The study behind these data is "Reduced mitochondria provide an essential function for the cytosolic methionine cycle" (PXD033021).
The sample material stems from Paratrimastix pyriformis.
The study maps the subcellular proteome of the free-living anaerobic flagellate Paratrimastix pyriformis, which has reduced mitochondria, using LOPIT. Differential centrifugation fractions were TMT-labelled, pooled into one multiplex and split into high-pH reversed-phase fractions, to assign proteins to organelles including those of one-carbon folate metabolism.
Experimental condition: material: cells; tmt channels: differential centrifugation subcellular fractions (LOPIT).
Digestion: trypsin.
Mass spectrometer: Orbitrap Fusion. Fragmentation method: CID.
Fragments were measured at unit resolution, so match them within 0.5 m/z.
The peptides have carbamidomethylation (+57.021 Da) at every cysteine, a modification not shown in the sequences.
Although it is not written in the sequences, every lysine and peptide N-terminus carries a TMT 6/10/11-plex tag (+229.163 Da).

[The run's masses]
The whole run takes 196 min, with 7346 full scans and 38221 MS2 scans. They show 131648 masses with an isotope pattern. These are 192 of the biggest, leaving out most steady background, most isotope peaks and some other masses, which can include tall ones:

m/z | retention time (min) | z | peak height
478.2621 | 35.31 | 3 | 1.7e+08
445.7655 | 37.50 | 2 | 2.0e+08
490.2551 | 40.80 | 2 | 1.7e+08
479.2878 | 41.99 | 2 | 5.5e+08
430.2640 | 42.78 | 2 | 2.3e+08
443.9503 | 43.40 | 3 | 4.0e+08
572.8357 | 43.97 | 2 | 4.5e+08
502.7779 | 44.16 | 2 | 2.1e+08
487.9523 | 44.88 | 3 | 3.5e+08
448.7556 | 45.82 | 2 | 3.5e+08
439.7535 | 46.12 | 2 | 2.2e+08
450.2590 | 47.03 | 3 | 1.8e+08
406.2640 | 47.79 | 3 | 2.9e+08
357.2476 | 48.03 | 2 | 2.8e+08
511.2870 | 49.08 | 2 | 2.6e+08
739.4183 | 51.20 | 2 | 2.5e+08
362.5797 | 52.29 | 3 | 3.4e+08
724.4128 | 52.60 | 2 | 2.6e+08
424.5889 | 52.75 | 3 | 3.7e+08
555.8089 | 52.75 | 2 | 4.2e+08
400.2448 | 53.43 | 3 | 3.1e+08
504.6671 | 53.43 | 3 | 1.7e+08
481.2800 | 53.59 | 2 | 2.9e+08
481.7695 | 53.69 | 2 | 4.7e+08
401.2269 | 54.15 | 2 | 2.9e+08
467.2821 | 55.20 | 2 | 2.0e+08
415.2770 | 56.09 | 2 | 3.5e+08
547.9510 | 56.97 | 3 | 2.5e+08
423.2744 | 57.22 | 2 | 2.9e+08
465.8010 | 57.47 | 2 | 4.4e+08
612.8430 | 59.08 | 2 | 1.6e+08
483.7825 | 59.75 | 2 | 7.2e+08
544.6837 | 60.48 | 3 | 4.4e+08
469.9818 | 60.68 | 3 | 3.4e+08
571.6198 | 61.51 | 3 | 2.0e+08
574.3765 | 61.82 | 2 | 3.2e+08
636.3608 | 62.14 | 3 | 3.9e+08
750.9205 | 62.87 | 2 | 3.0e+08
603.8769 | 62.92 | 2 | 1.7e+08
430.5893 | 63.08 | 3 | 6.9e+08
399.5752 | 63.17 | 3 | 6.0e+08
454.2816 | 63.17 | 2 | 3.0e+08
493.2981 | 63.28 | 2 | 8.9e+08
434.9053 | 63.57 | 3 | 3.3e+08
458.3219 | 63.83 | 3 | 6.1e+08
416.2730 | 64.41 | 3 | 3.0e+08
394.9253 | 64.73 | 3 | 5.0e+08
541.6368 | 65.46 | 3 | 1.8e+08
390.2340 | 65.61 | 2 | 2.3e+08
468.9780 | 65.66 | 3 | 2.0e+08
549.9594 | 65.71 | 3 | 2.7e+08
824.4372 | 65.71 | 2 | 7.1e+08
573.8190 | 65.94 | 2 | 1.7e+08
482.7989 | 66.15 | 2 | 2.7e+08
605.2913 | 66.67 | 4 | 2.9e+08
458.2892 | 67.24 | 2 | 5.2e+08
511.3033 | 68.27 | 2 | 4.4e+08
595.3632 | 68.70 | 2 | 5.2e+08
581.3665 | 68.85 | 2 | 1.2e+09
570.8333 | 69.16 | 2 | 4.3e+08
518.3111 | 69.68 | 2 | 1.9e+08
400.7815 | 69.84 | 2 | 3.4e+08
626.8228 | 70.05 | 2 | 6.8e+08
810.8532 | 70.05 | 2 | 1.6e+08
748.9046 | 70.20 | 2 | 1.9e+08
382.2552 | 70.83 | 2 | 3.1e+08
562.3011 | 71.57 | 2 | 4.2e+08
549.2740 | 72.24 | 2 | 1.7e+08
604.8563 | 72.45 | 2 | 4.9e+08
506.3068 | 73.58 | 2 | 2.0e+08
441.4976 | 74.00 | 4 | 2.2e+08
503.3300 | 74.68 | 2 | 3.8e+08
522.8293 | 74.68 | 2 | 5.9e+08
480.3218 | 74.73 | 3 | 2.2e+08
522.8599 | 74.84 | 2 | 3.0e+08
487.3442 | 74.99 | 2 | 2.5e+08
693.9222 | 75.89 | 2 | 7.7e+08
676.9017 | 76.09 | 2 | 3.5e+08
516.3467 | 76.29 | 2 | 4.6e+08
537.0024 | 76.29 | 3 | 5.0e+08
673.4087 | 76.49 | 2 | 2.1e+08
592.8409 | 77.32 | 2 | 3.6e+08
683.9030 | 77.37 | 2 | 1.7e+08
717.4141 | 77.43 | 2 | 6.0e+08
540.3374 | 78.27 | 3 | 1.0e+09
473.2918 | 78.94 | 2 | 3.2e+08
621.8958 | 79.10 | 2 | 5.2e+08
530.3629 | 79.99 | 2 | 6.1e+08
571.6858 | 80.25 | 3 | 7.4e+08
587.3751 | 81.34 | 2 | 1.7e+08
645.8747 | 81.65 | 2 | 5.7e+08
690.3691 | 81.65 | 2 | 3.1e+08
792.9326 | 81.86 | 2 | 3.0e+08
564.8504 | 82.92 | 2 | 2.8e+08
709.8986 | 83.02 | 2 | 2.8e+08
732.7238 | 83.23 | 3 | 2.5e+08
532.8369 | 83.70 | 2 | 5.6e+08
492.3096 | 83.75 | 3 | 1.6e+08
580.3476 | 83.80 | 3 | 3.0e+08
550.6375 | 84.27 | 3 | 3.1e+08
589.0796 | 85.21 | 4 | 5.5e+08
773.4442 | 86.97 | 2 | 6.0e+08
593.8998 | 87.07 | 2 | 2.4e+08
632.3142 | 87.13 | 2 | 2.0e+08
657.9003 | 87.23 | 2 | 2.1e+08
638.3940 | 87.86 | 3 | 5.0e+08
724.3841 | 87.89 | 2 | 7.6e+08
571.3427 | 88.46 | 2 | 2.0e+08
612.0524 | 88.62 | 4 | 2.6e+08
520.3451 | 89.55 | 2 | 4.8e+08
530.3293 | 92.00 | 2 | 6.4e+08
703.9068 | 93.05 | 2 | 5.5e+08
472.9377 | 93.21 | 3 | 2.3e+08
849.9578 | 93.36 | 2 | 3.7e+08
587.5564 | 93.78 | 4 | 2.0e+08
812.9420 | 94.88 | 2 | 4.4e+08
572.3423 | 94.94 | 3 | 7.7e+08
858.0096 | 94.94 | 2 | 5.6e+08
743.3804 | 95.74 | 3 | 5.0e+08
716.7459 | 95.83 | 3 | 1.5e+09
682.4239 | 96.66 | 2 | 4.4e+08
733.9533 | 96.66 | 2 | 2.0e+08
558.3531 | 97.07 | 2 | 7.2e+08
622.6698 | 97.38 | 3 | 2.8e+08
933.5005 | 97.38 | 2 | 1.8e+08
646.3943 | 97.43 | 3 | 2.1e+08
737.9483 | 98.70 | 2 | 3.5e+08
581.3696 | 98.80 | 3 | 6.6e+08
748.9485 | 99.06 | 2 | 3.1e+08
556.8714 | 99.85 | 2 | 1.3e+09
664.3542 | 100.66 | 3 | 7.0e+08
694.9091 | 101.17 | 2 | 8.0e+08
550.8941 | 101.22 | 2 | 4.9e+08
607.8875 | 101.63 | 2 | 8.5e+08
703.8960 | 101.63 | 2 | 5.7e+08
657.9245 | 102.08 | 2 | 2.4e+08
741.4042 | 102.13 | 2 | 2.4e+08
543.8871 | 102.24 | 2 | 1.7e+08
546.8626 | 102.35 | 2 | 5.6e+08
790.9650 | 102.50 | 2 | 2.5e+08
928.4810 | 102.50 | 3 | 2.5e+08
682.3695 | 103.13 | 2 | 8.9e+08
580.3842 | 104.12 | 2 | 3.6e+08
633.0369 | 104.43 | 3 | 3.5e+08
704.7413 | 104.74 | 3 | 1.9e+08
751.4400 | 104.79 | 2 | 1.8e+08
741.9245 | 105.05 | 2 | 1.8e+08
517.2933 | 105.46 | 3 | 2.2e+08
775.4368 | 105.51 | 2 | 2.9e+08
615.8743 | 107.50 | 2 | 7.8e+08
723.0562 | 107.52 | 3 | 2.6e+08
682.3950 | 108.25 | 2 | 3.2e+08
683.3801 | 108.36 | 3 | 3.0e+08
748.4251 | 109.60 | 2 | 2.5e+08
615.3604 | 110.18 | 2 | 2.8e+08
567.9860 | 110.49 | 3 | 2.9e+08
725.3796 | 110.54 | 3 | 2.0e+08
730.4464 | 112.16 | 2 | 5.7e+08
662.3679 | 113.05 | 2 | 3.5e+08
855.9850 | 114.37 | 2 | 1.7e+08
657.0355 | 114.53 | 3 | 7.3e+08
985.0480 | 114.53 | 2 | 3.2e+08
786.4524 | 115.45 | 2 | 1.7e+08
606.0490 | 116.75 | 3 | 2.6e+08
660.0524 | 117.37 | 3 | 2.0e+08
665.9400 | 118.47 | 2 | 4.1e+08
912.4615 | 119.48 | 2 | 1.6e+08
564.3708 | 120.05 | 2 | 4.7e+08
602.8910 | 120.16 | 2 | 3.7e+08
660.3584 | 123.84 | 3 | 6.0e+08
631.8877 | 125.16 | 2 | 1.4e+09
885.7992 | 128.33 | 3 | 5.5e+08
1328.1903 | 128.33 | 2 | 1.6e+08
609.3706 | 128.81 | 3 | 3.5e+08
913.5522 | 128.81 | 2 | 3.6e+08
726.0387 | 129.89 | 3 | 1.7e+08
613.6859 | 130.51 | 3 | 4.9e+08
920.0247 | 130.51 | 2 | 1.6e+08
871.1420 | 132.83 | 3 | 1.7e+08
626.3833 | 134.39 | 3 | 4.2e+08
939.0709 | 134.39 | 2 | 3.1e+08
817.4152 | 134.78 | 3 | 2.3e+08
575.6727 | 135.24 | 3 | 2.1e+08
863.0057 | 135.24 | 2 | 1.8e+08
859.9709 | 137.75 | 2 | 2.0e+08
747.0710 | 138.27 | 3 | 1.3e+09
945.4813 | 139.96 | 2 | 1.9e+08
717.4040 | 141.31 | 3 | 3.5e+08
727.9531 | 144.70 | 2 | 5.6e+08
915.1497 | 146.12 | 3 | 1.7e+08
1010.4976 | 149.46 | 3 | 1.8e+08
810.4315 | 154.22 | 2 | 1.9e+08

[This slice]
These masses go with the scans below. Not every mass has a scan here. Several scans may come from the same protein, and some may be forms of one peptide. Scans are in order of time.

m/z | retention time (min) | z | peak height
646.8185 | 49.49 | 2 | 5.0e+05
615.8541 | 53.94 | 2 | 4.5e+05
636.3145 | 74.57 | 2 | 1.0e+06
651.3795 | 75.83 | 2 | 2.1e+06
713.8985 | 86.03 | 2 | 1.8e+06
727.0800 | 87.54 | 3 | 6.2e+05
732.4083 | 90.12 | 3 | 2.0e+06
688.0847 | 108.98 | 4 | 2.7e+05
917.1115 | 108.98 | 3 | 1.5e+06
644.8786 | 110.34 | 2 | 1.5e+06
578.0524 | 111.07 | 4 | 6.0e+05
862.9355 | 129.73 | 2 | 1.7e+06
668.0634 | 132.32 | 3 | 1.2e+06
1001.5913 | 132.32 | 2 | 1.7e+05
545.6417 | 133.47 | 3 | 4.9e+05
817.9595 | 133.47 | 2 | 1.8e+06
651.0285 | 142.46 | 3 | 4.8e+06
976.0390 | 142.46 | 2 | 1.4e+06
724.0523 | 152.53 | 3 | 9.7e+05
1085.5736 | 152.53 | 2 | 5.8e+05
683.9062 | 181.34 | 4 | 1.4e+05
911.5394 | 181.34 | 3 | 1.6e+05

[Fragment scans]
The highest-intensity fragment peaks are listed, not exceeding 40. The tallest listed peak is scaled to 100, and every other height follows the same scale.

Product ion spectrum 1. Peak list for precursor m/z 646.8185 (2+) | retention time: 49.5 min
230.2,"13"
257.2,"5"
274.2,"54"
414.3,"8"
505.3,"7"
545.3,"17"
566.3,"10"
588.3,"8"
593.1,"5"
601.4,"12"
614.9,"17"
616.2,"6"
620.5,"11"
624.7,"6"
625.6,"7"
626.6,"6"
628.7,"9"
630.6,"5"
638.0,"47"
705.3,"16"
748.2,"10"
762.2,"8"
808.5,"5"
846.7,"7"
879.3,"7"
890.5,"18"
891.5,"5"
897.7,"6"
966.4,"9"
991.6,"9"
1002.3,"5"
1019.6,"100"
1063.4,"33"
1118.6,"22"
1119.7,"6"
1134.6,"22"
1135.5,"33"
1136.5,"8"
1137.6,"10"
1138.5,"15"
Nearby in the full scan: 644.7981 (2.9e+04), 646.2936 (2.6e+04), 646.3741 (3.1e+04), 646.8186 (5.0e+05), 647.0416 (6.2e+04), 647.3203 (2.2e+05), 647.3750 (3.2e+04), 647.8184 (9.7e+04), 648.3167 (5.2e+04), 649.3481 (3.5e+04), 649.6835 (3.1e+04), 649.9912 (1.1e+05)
Assignments: 274.2 (y(2)) | 414.3 (b(2)) | 545.3 (b(3)) | 588.3 (y(5)) | 638.0 (prec-H2O^2) | 705.3 (b(4)) | 748.2 (y(6)) | 762.2 (b(5)) | 879.3 (y(7)) | 890.5 (b(6)) | 891.5 (b(6) 13C) | 966.4 (y(8)) | 1002.3 (b(7)-NH3) | 1019.6 (b(7)) | 1118.6 (b(8)) | 1119.7 (b(8) 13C)
Match: PSMCGQEVR (99%)

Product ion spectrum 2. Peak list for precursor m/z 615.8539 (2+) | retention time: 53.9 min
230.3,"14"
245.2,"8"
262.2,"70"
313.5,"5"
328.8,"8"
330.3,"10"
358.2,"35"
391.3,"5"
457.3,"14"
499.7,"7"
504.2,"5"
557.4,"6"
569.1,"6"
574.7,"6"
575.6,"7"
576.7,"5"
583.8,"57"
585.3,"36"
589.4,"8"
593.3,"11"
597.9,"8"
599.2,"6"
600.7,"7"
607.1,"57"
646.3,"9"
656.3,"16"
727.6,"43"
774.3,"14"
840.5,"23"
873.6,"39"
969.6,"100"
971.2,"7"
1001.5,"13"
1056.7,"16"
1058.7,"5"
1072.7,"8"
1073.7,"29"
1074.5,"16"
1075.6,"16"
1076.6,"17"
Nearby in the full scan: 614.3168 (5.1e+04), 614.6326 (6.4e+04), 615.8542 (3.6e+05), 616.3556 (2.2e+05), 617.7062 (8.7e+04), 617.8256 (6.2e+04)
Assignments: 245.2 (y(2)-NH3) | 262.2 (y(2)) | 330.3 (a(1)) | 358.2 (b(1)) | 391.3 (y(3)) | 457.3 (b(2)) | 504.2 (y(4)) | 585.3 (b(3)) | 607.1 (prec-H2O^2) | 646.3 (y(6)) | 656.3 (b(4)) | 727.6 (b(5)) | 774.3 (y(7)) | 840.5 (b(6)) | 873.6 (y(8)) | 969.6 (b(7)) | 1056.7 (b(8))
Match: QVQAAIESR (99%)

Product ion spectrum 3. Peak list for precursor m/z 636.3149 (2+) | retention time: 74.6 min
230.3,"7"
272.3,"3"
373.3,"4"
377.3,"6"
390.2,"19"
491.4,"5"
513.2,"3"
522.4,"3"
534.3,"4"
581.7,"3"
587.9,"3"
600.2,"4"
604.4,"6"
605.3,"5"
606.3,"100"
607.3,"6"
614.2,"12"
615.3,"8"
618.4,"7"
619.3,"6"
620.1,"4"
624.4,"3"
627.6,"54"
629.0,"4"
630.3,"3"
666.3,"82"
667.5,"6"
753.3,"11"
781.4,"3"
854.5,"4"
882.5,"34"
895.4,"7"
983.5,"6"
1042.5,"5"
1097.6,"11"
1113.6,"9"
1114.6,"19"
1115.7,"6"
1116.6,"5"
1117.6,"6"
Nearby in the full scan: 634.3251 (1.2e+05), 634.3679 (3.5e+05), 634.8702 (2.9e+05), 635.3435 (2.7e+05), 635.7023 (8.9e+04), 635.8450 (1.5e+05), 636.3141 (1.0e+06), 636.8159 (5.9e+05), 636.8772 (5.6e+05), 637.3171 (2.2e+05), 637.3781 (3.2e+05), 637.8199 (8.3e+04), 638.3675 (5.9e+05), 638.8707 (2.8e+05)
Assignments: 373.3 (y(3)-NH3) | 377.3 (b(1)) | 390.2 (y(3)) | 491.4 (b(2)) | 606.3 (b(3)) | 607.3 (b(3) 13C) | 627.6 (prec-H2O^2) | 666.3 (y(5)) | 667.5 (y(5) 13C) | 753.3 (b(4)) | 781.4 (y(6)) | 854.5 (a(5)) | 882.5 (b(5)) | 895.4 (y(7)) | 983.5 (b(6)) | 1097.6 (b(7))
Match: FNDFETNR (99%)

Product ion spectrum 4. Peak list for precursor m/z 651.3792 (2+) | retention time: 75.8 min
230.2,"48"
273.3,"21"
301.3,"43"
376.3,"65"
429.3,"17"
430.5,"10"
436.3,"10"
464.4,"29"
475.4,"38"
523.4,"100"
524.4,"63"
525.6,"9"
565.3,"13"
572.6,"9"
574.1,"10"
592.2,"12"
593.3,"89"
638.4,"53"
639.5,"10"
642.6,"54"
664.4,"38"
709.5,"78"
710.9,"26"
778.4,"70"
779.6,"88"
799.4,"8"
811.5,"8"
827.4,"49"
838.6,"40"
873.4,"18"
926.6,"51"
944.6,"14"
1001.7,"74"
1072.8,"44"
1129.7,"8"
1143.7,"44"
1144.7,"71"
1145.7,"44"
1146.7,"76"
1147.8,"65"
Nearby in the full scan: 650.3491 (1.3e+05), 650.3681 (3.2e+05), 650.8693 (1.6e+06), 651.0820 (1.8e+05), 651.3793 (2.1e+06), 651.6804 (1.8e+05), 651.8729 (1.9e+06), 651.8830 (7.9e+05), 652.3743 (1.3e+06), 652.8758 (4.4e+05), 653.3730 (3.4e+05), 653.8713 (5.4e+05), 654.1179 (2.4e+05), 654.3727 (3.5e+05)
Assignments: 376.3 (y(1)) | 523.4 (y(2)) | 593.3 (b(3)) | 642.6 (prec-H2O^2) | 709.5 (y(4)) | 779.6 (b(5)) | 926.6 (b(6))
Match: LYSEGFK (35%); else other (65%)

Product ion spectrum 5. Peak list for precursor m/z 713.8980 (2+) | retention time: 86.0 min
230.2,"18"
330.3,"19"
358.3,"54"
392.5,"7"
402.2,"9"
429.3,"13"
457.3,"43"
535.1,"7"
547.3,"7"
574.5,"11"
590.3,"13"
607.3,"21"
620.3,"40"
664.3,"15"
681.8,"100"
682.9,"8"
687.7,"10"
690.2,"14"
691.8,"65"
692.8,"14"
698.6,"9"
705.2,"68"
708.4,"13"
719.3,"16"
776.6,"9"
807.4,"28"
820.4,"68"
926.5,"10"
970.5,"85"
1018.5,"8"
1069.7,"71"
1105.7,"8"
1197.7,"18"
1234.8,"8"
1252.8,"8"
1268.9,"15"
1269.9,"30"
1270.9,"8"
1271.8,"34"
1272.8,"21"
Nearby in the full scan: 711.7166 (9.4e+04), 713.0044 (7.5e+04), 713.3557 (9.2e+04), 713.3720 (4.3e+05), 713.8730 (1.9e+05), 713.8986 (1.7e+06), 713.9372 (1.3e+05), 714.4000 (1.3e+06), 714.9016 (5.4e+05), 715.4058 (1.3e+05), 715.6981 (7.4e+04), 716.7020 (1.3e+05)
Assignments: 330.3 (a(1)) | 358.3 (b(1)) | 429.3 (a(2)) | 457.3 (b(2)) | 535.1 (y(9)^2) | 590.3 (y(5)-NH3) | 607.3 (y(5)) | 620.3 (b(3)) | 705.2 (prec-H2O^2) | 708.4 (y(6)) | 719.3 (b(4)) | 807.4 (y(7)) | 820.4 (b(5)) | 970.5 (y(8)) | 1018.5 (b(7)) | 1069.7 (y(9)) | 1105.7 (b(8)) | 1234.8 (b(9)-H2O) | 1252.8 (b(9))
Match: QVYVTPTSFR (99%)

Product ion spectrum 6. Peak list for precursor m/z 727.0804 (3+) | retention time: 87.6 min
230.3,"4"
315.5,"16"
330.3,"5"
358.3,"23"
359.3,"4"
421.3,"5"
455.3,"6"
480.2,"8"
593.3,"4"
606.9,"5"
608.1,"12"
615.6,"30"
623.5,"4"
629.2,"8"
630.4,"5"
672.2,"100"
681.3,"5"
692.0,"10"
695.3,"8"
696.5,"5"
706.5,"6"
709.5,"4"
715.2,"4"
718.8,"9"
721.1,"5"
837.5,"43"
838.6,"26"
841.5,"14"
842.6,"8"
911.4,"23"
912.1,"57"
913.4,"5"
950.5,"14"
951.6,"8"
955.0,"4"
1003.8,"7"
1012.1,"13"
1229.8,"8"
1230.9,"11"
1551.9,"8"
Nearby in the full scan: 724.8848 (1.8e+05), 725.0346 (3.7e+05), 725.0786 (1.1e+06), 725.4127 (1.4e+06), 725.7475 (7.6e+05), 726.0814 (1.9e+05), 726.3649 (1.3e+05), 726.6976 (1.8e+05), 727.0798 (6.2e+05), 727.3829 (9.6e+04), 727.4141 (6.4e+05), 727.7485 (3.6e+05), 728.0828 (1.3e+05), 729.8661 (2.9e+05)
Assignments: 315.5 (y(3)^2) | 330.3 (a(1)) | 358.3 (b(1)) | 359.3 (b(1) 13C) | 421.3 (y(5)^2) | 455.3 (b(2)) | 608.1 (y(14)^3) | 615.6 (y(8)^2) | 623.5 (b(4)) | 672.2 (y(9)^2) | 709.5 (b(11)-H2O^2) | 718.8 (b(11)^2) | 837.5 (b(6)) | 838.6 (b(6) 13C) | 841.5 (y(5)) | 842.6 (y(5) 13C) | 911.4 (y(14)^2) | 950.5 (b(7)) | 1229.8 (y(8))
Match: QPPAVDIPYQPDKPR (99%)

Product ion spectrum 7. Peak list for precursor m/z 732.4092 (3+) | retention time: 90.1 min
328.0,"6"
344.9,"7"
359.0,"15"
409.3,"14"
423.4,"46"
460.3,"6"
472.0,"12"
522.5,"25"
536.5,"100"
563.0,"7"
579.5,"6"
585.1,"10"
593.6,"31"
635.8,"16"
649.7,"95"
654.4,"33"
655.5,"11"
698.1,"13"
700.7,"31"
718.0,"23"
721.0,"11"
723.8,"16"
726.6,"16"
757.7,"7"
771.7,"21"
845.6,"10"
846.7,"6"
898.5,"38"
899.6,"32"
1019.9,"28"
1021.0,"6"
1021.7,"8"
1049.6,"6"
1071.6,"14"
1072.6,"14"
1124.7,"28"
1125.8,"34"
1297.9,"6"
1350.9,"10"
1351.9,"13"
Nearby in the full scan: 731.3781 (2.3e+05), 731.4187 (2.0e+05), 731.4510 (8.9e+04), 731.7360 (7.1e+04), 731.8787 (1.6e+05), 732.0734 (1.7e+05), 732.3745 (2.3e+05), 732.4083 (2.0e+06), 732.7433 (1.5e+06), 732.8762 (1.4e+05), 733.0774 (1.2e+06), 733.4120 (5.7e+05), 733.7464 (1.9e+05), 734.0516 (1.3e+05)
Assignments: 328.0 (y(6)^2) | 359.0 (b(2)^2) | 423.4 (b(3)^2) | 472.0 (b(4)^2) | 536.5 (b(5)^2) | 563.0 (y(10)^2) | 585.1 (b(6)^2) | 649.7 (b(7)^2) | 654.4 (y(6)) | 655.5 (y(6) 13C) | 698.1 (b(8)^2) | 726.6 (prec-H2O^3) | 771.7 (b(9)^2) | 845.6 (b(3)) | 846.7 (b(3) 13C) | 898.5 (y(8)) | 1071.6 (b(5)) | 1124.7 (y(10)) | 1297.9 (b(7)) | 1350.9 (y(12))
Match: KEEPEPEPFPIATPR (99%)

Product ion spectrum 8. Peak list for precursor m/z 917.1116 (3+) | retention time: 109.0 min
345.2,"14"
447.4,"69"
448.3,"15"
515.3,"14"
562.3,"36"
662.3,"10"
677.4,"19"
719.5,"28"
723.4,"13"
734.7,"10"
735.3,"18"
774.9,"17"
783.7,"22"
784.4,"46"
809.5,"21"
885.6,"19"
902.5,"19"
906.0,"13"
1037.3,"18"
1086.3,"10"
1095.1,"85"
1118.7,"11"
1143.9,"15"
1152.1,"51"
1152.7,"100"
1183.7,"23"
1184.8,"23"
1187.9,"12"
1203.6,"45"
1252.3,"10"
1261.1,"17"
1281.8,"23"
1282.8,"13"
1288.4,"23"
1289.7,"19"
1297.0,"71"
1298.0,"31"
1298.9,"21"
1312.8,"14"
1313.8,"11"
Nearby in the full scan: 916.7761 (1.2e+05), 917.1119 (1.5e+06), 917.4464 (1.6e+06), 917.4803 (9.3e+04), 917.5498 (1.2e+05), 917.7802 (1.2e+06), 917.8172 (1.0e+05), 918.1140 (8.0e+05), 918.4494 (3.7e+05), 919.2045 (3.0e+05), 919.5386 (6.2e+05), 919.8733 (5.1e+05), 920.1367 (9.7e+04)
Assignments: 345.2 (b(1)) | 447.4 (y(2)) | 448.3 (y(2) 13C) | 515.3 (b(3)) | 562.3 (y(3)) | 662.3 (b(4)) | 677.4 (y(4)) | 719.5 (y(10)^2) | 735.3 (b(10)^2) | 784.4 (y(11)^2) | 809.5 (b(5)) | 1037.3 (b(15)^2) | 1152.1 (b(17)^2) | 1183.7 (b(8)) | 1187.9 (b(18)^2) | 1203.6 (y(18)^2) | 1281.8 (y(9)) | 1282.8 (y(9) 13C) | 1312.8 (b(9)) | 1313.8 (b(9) 13C)
Match: DGLFFMNEERPNYTEDDAK (99%)

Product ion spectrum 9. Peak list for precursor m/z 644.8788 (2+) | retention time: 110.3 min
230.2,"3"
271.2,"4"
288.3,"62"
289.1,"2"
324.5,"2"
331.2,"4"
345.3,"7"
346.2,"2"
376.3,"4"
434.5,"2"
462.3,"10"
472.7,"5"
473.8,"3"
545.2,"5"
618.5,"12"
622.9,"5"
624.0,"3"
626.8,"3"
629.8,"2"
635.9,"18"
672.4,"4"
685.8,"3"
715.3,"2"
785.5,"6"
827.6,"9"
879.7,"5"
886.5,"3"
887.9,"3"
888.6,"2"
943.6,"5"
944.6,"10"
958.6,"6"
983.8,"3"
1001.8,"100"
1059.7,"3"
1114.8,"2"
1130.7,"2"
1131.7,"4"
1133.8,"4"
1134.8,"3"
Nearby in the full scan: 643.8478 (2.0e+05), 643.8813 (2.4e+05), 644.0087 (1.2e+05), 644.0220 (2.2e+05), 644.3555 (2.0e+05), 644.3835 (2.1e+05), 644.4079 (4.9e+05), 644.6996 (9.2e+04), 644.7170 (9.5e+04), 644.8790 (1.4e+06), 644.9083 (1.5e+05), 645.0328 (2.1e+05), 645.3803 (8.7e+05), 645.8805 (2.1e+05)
Assignments: 271.2 (y(2)-NH3) | 288.3 (y(2)) | 331.2 (b(1)) | 462.3 (b(2)) | 635.9 (prec-H2O^2) | 672.4 (b(4)) | 785.5 (b(5)) | 827.6 (y(7)) | 886.5 (b(6)) | 958.6 (y(8)) | 1001.8 (b(7)) | 1114.8 (b(8))
Match: TMPLITDLR (99%)

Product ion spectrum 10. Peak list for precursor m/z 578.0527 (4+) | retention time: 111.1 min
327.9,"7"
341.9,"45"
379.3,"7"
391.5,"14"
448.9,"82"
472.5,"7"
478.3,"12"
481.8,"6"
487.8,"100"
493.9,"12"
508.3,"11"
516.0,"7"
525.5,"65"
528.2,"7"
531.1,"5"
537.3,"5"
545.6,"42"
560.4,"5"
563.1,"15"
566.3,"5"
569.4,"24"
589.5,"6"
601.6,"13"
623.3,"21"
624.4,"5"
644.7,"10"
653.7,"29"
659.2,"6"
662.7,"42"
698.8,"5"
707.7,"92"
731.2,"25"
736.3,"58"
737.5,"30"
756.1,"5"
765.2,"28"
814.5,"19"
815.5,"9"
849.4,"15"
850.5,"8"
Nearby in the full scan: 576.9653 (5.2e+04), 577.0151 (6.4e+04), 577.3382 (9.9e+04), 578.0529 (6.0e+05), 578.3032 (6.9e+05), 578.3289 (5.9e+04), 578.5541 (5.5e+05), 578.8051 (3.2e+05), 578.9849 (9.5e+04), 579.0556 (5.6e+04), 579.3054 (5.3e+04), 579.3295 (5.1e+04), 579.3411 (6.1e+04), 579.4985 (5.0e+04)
Assignments: 341.9 (b(4)^2) | 379.3 (y(3)) | 391.5 (b(5)^2) | 448.9 (b(6)^2) | 487.8 (b(11)^3) | 493.9 (y(8)^2) | 508.3 (y(4)) | 525.5 (b(12)^3) | 563.1 (b(13)^3) | 601.6 (b(14)^3) | 623.3 (y(5)) | 624.4 (y(5) 13C) | 644.7 (b(15)^3) | 662.7 (b(10)^2) | 707.7 (y(12)^2) | 731.2 (b(11)^2) | 736.3 (y(6)) | 737.5 (y(6) 13C) | 765.2 (y(13)^2) | 814.5 (y(14)^2) | 849.4 (y(7)) | 850.5 (y(7) 13C)
Match: APFHVDPTTQHIIDEFGR (99%)

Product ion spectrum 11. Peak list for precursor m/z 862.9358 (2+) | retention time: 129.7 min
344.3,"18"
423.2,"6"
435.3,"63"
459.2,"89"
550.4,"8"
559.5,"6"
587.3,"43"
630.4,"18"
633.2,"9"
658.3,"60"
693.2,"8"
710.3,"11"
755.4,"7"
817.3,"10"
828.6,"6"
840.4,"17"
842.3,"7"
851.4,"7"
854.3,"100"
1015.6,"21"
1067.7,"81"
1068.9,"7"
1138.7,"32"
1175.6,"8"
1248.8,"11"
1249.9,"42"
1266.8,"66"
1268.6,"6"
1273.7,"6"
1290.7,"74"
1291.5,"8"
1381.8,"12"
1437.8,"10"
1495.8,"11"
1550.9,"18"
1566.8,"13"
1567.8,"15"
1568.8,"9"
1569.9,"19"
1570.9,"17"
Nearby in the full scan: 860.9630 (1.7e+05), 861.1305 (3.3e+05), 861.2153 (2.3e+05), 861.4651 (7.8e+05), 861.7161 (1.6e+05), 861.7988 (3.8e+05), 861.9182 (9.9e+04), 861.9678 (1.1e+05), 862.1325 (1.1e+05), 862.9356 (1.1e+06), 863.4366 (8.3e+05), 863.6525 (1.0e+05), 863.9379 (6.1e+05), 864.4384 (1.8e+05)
Assignments: 344.3 (b(1)) | 435.3 (y(3)) | 459.2 (b(2)) | 550.4 (y(4)) | 559.5 (a(3)) | 587.3 (b(3)) | 630.4 (a(4)) | 658.3 (b(4)) | 693.2 (y(5)-NH3) | 710.3 (y(5)) | 755.4 (b(5)) | 840.4 (y(6)-NH3) | 851.4 (b(6)-NH3) | 854.3 (prec-H2O^2) | 1015.6 (b(7)) | 1067.7 (y(8)) | 1138.7 (y(9)) | 1175.6 (b(8)) | 1248.8 (y(10)-H2O) | 1266.8 (y(10)) | 1273.7 (b(9)-NH3) | 1290.7 (b(9)) | 1381.8 (y(11)) | 1437.8 (b(10)) | 1550.9 (b(11))
Match: NDQAPLFCDFLR (99%)

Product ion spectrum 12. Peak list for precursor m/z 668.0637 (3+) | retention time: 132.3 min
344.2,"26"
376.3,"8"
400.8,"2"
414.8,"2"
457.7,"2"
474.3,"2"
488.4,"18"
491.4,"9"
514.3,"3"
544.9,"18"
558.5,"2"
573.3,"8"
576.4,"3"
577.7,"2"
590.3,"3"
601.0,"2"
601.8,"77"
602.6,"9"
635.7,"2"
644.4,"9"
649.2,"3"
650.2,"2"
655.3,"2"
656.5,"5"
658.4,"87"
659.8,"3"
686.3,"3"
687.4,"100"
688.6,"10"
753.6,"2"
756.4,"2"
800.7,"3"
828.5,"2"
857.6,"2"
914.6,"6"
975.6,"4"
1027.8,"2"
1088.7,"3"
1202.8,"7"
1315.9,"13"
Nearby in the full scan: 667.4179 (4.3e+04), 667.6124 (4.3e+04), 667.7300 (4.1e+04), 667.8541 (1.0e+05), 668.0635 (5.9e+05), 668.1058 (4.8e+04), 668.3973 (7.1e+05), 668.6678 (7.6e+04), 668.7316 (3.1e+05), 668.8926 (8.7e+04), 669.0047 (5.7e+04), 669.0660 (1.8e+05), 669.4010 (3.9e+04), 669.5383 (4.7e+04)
Assignments: 344.2 (y(4)^2) | 376.3 (y(1)) | 414.8 (b(6)^2) | 457.7 (y(7)^2) | 488.4 (b(7)^2) | 491.4 (y(2)) | 514.3 (y(8)^2) | 544.9 (b(8)^2) | 558.5 (a(4)) | 573.3 (b(9)^2 or y(3)-NH3) | 590.3 (y(3)) | 601.8 (b(10)^2) | 658.4 (b(11)^2) | 687.4 (y(4)) | 800.7 (y(5)) | 828.5 (b(6)) | 857.6 (y(6)) | 914.6 (y(7)) | 975.6 (b(7)) | 1027.8 (y(8)) | 1088.7 (b(8)) | 1202.8 (b(10)) | 1315.9 (b(11))
Match: TAIAQNFLGGLPVDK (99%)

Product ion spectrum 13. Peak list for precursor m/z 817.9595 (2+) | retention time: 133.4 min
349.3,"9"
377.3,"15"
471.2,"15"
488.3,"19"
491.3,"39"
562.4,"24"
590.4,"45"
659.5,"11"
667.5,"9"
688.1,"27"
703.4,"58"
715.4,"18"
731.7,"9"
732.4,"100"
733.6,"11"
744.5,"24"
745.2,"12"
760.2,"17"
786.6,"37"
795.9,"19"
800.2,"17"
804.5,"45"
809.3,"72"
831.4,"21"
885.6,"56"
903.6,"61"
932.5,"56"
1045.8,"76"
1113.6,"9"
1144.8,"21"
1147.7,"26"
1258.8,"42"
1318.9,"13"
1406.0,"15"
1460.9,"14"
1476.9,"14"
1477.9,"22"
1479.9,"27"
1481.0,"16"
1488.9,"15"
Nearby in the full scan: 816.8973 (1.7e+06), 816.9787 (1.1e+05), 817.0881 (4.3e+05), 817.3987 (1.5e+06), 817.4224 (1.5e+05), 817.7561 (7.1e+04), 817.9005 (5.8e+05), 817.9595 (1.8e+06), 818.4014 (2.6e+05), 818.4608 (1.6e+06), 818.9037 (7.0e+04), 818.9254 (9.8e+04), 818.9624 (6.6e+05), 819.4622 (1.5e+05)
Assignments: 349.3 (a(1)) | 377.3 (b(1)) | 471.2 (y(4)-NH3) | 488.3 (y(4)) | 491.3 (b(2)) | 562.4 (a(3)) | 590.4 (b(3)) | 703.4 (b(4)) | 715.4 (y(6)-NH3) | 732.4 (y(6)) | 786.6 (b(5)-H2O) | 804.5 (b(5)) | 809.3 (prec-H2O^2) | 831.4 (y(7)) | 885.6 (b(6)-H2O) | 903.6 (b(6)) | 932.5 (y(8)) | 1045.8 (y(9)) | 1144.8 (y(10)) | 1147.7 (b(8)) | 1258.8 (y(11)) | 1460.9 (b(11))
Match: FNVLTVPFPSER (99%)

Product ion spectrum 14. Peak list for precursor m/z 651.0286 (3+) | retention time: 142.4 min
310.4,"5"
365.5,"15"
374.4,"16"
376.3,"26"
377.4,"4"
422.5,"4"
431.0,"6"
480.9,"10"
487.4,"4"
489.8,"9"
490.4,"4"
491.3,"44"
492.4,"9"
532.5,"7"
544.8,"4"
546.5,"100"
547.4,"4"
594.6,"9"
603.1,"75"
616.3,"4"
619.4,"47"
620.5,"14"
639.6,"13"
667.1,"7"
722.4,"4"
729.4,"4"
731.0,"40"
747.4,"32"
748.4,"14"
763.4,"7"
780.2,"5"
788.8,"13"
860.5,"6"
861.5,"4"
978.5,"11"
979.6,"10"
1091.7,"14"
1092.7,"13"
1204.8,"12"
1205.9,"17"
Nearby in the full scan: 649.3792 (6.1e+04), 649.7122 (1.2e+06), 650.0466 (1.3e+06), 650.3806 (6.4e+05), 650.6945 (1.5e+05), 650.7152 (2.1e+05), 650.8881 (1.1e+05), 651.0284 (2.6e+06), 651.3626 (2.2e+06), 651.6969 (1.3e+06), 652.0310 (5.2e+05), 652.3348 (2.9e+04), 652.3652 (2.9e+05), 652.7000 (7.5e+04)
Assignments: 310.4 (y(3)^2) | 374.4 (y(4)^2) | 376.3 (y(1)) | 377.4 (y(1) 13C) | 431.0 (y(5)^2) | 480.9 (b(6)-H2O^2) | 487.4 (y(6)^2) | 489.8 (b(6)^2) | 491.3 (y(2)) | 492.4 (y(2) 13C) | 546.5 (b(7)^2) | 603.1 (b(8)^2) | 616.3 (b(3)) | 619.4 (y(3)) | 620.5 (y(3) 13C) | 667.1 (b(9)^2) | 729.4 (y(4)-H2O) | 731.0 (b(10)^2) | 747.4 (y(4)) | 748.4 (y(4) 13C) | 763.4 (b(4)) | 788.8 (b(11)^2) | 860.5 (y(5)) | 861.5 (y(5) 13C) | 978.5 (b(6)) | 1091.7 (b(7)) | 1204.8 (b(8))
Match: WEAFTNLLQQDK (99%)

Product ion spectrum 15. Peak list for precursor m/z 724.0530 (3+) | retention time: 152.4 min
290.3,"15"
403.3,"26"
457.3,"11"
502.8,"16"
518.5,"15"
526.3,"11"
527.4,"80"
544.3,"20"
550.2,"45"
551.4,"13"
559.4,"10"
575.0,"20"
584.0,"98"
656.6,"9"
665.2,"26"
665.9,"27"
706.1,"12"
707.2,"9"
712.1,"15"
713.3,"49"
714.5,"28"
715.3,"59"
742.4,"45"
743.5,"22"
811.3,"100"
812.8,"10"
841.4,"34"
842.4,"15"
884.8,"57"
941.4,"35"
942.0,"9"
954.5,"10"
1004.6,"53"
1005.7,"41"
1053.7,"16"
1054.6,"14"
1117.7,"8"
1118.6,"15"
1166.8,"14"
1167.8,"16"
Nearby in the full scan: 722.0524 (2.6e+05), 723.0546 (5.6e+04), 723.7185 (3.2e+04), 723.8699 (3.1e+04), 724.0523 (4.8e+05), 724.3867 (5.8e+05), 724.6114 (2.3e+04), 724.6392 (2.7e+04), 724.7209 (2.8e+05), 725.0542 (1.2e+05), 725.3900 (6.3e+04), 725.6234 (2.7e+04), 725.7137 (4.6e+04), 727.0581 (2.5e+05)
Assignments: 290.3 (y(2)) | 403.3 (y(3)) | 457.3 (b(3)) | 502.8 (y(7)^2) | 518.5 (b(9)-H2O^2) | 526.3 (b(4)-H2O) | 527.4 (b(9)^2) | 544.3 (b(4)) | 550.2 (y(4)) | 551.4 (y(4) 13C) | 559.4 (y(8)^2) | 575.0 (b(10)-H2O^2) | 584.0 (b(10)^2) | 656.6 (b(11)-H2O^2) | 665.2 (b(11)^2) | 713.3 (y(5)) | 714.5 (y(5) 13C) | 715.3 (y(11)^2) | 742.4 (b(6)) | 743.5 (b(6) 13C) | 811.3 (b(13)^2) | 841.4 (y(6)) | 842.4 (y(6) 13C) | 884.8 (b(14)^2) | 941.4 (b(15)^2) | 954.5 (b(8)) | 1004.6 (y(7)) | 1005.7 (y(7) 13C) | 1053.7 (b(9)) | 1117.7 (y(8)) | 1166.8 (b(10))
Match: GGLSPTPDVLYQYFIDR (99%)

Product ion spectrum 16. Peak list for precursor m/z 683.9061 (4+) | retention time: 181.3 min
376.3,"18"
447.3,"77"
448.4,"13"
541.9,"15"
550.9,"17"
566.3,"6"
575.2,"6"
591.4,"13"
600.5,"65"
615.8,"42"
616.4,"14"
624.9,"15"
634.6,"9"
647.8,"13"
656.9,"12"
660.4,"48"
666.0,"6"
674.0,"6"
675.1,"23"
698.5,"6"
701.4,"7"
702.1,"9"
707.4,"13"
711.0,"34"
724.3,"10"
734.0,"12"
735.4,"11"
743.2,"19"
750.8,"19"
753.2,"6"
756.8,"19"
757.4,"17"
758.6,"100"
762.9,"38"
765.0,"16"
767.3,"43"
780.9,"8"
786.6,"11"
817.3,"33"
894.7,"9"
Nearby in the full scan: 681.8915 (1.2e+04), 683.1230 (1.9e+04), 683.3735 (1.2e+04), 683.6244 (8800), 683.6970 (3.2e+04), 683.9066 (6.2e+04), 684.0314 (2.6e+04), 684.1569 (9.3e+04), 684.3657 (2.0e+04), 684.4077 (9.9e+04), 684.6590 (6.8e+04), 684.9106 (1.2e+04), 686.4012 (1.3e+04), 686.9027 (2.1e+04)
Assignments: 376.3 (y(1)) | 447.3 (y(2)) | 448.4 (y(2) 13C) | 550.9 (y(9)^2) | 600.5 (y(10)^2) | 616.4 (b(4)) | 656.9 (y(11)^2) | 660.4 (b(11)^2) | 698.5 (y(12)-H2O^2) | 702.1 (b(12)-H2O^2) | 707.4 (y(12)^2) | 711.0 (b(12)^2) | 735.4 (a(5)) | 743.2 (y(13)^2) | 758.6 (b(13)-H2O^2) | 767.3 (b(13)^2) | 817.3 (b(14)^2)
Match: APFAFLGESVATLVPVTVGTVAK (90%)

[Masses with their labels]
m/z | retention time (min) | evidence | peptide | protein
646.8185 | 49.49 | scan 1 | PSMCGQEVR | Exoskeleton protein RP43 (A0ABQ8UP16)
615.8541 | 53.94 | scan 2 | QVQAAIESR | Dynein heavy chain 2 (A0ABQ8UCZ1)
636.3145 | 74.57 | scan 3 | FNDFETNR | Uncharacterized protein (A0ABQ8UKT0)
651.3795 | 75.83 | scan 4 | LYSEGFK (only a guess) | Dynein heavy chain 2 (A0ABQ8UCZ1), if the peptide is right
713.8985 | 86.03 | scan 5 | QVYVTPTSFR | Dynein heavy chain 2 (A0ABQ8UCZ1)
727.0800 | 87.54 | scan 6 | QPPAVDIPYQPDKPR | Clu domain-containing protein (A0ABQ8UJD3)
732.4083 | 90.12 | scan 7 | KEEPEPEPFPIATPR | Uncharacterized protein (A0ABQ8UKT0)
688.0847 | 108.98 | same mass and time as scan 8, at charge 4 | DGLFFMNEERPNYTEDDAK | Clu domain-containing protein (A0ABQ8UJD3)
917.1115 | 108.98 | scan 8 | DGLFFMNEERPNYTEDDAK | Clu domain-containing protein (A0ABQ8UJD3)
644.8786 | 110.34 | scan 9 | TMPLITDLR | Dynein heavy chain 2 (A0ABQ8UCZ1)
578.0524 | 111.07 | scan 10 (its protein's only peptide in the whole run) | APFHVDPTTQHIIDEFGR | Glycoside hydrolase (A0ABQ8US91) (rests on one peptide)
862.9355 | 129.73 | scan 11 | NDQAPLFCDFLR | Dynein heavy chain 2 (A0ABQ8UCZ1)
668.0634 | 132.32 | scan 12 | TAIAQNFLGGLPVDK | Dynein heavy chain 2 (A0ABQ8UCZ1)
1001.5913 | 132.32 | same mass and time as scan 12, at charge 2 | TAIAQNFLGGLPVDK | Dynein heavy chain 2 (A0ABQ8UCZ1)
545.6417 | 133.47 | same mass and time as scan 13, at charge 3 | FNVLTVPFPSER | Dynein heavy chain 2 (A0ABQ8UCZ1)
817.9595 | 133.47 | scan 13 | FNVLTVPFPSER | Dynein heavy chain 2 (A0ABQ8UCZ1)
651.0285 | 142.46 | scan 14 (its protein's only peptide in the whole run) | WEAFTNLLQQDK | DNA-directed RNA polymerases I, II, and III subunit RPABC5 (A0ABQ8UX56) (rests on one peptide)
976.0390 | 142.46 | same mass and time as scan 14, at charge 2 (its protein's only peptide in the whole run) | WEAFTNLLQQDK | DNA-directed RNA polymerases I, II, and III subunit RPABC5 (A0ABQ8UX56) (rests on one peptide)
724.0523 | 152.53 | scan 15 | GGLSPTPDVLYQYFIDR | Dynein heavy chain 2 (A0ABQ8UCZ1)
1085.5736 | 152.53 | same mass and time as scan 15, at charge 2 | GGLSPTPDVLYQYFIDR | Dynein heavy chain 2 (A0ABQ8UCZ1)
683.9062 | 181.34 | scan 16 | APFAFLGESVATLVPVTVGTVAK | Exoskeleton protein RP43 (A0ABQ8UP16)
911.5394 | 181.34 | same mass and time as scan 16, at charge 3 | APFAFLGESVATLVPVTVGTVAK | Exoskeleton protein RP43 (A0ABQ8UP16)

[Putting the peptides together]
- Scans 1 and 16: 2 peptides of Exoskeleton protein RP43 (PAPYR_3581, A0ABQ8UP16). These scans cover residues 1599-1607 and 2153-2175 of its 3550 residues.
- Scans 2, 5, 9, 11, 12, 13 and 15: 7 peptides of Dynein heavy chain 2 (PAPYR_7518, A0ABQ8UCZ1). These scans cover residues 1560-1568, 2796-2810, 2826-2834, 2921-2932, 3059-3070, 3247-3263 and 3355-3364 of its 3823 residues. Scan 4 may belong here too.
- Scans 3 and 7: 2 peptides of Uncharacterized protein (PAPYR_5087, A0ABQ8UKT0). These scans cover residues 7-14 and 62-76 of its 981 residues.
- Scans 6 and 8: 2 peptides of Clu domain-containing protein (PAPYR_4620, A0ABQ8UJD3). These scans cover residues 141-155 and 1674-1692 of its 1784 residues.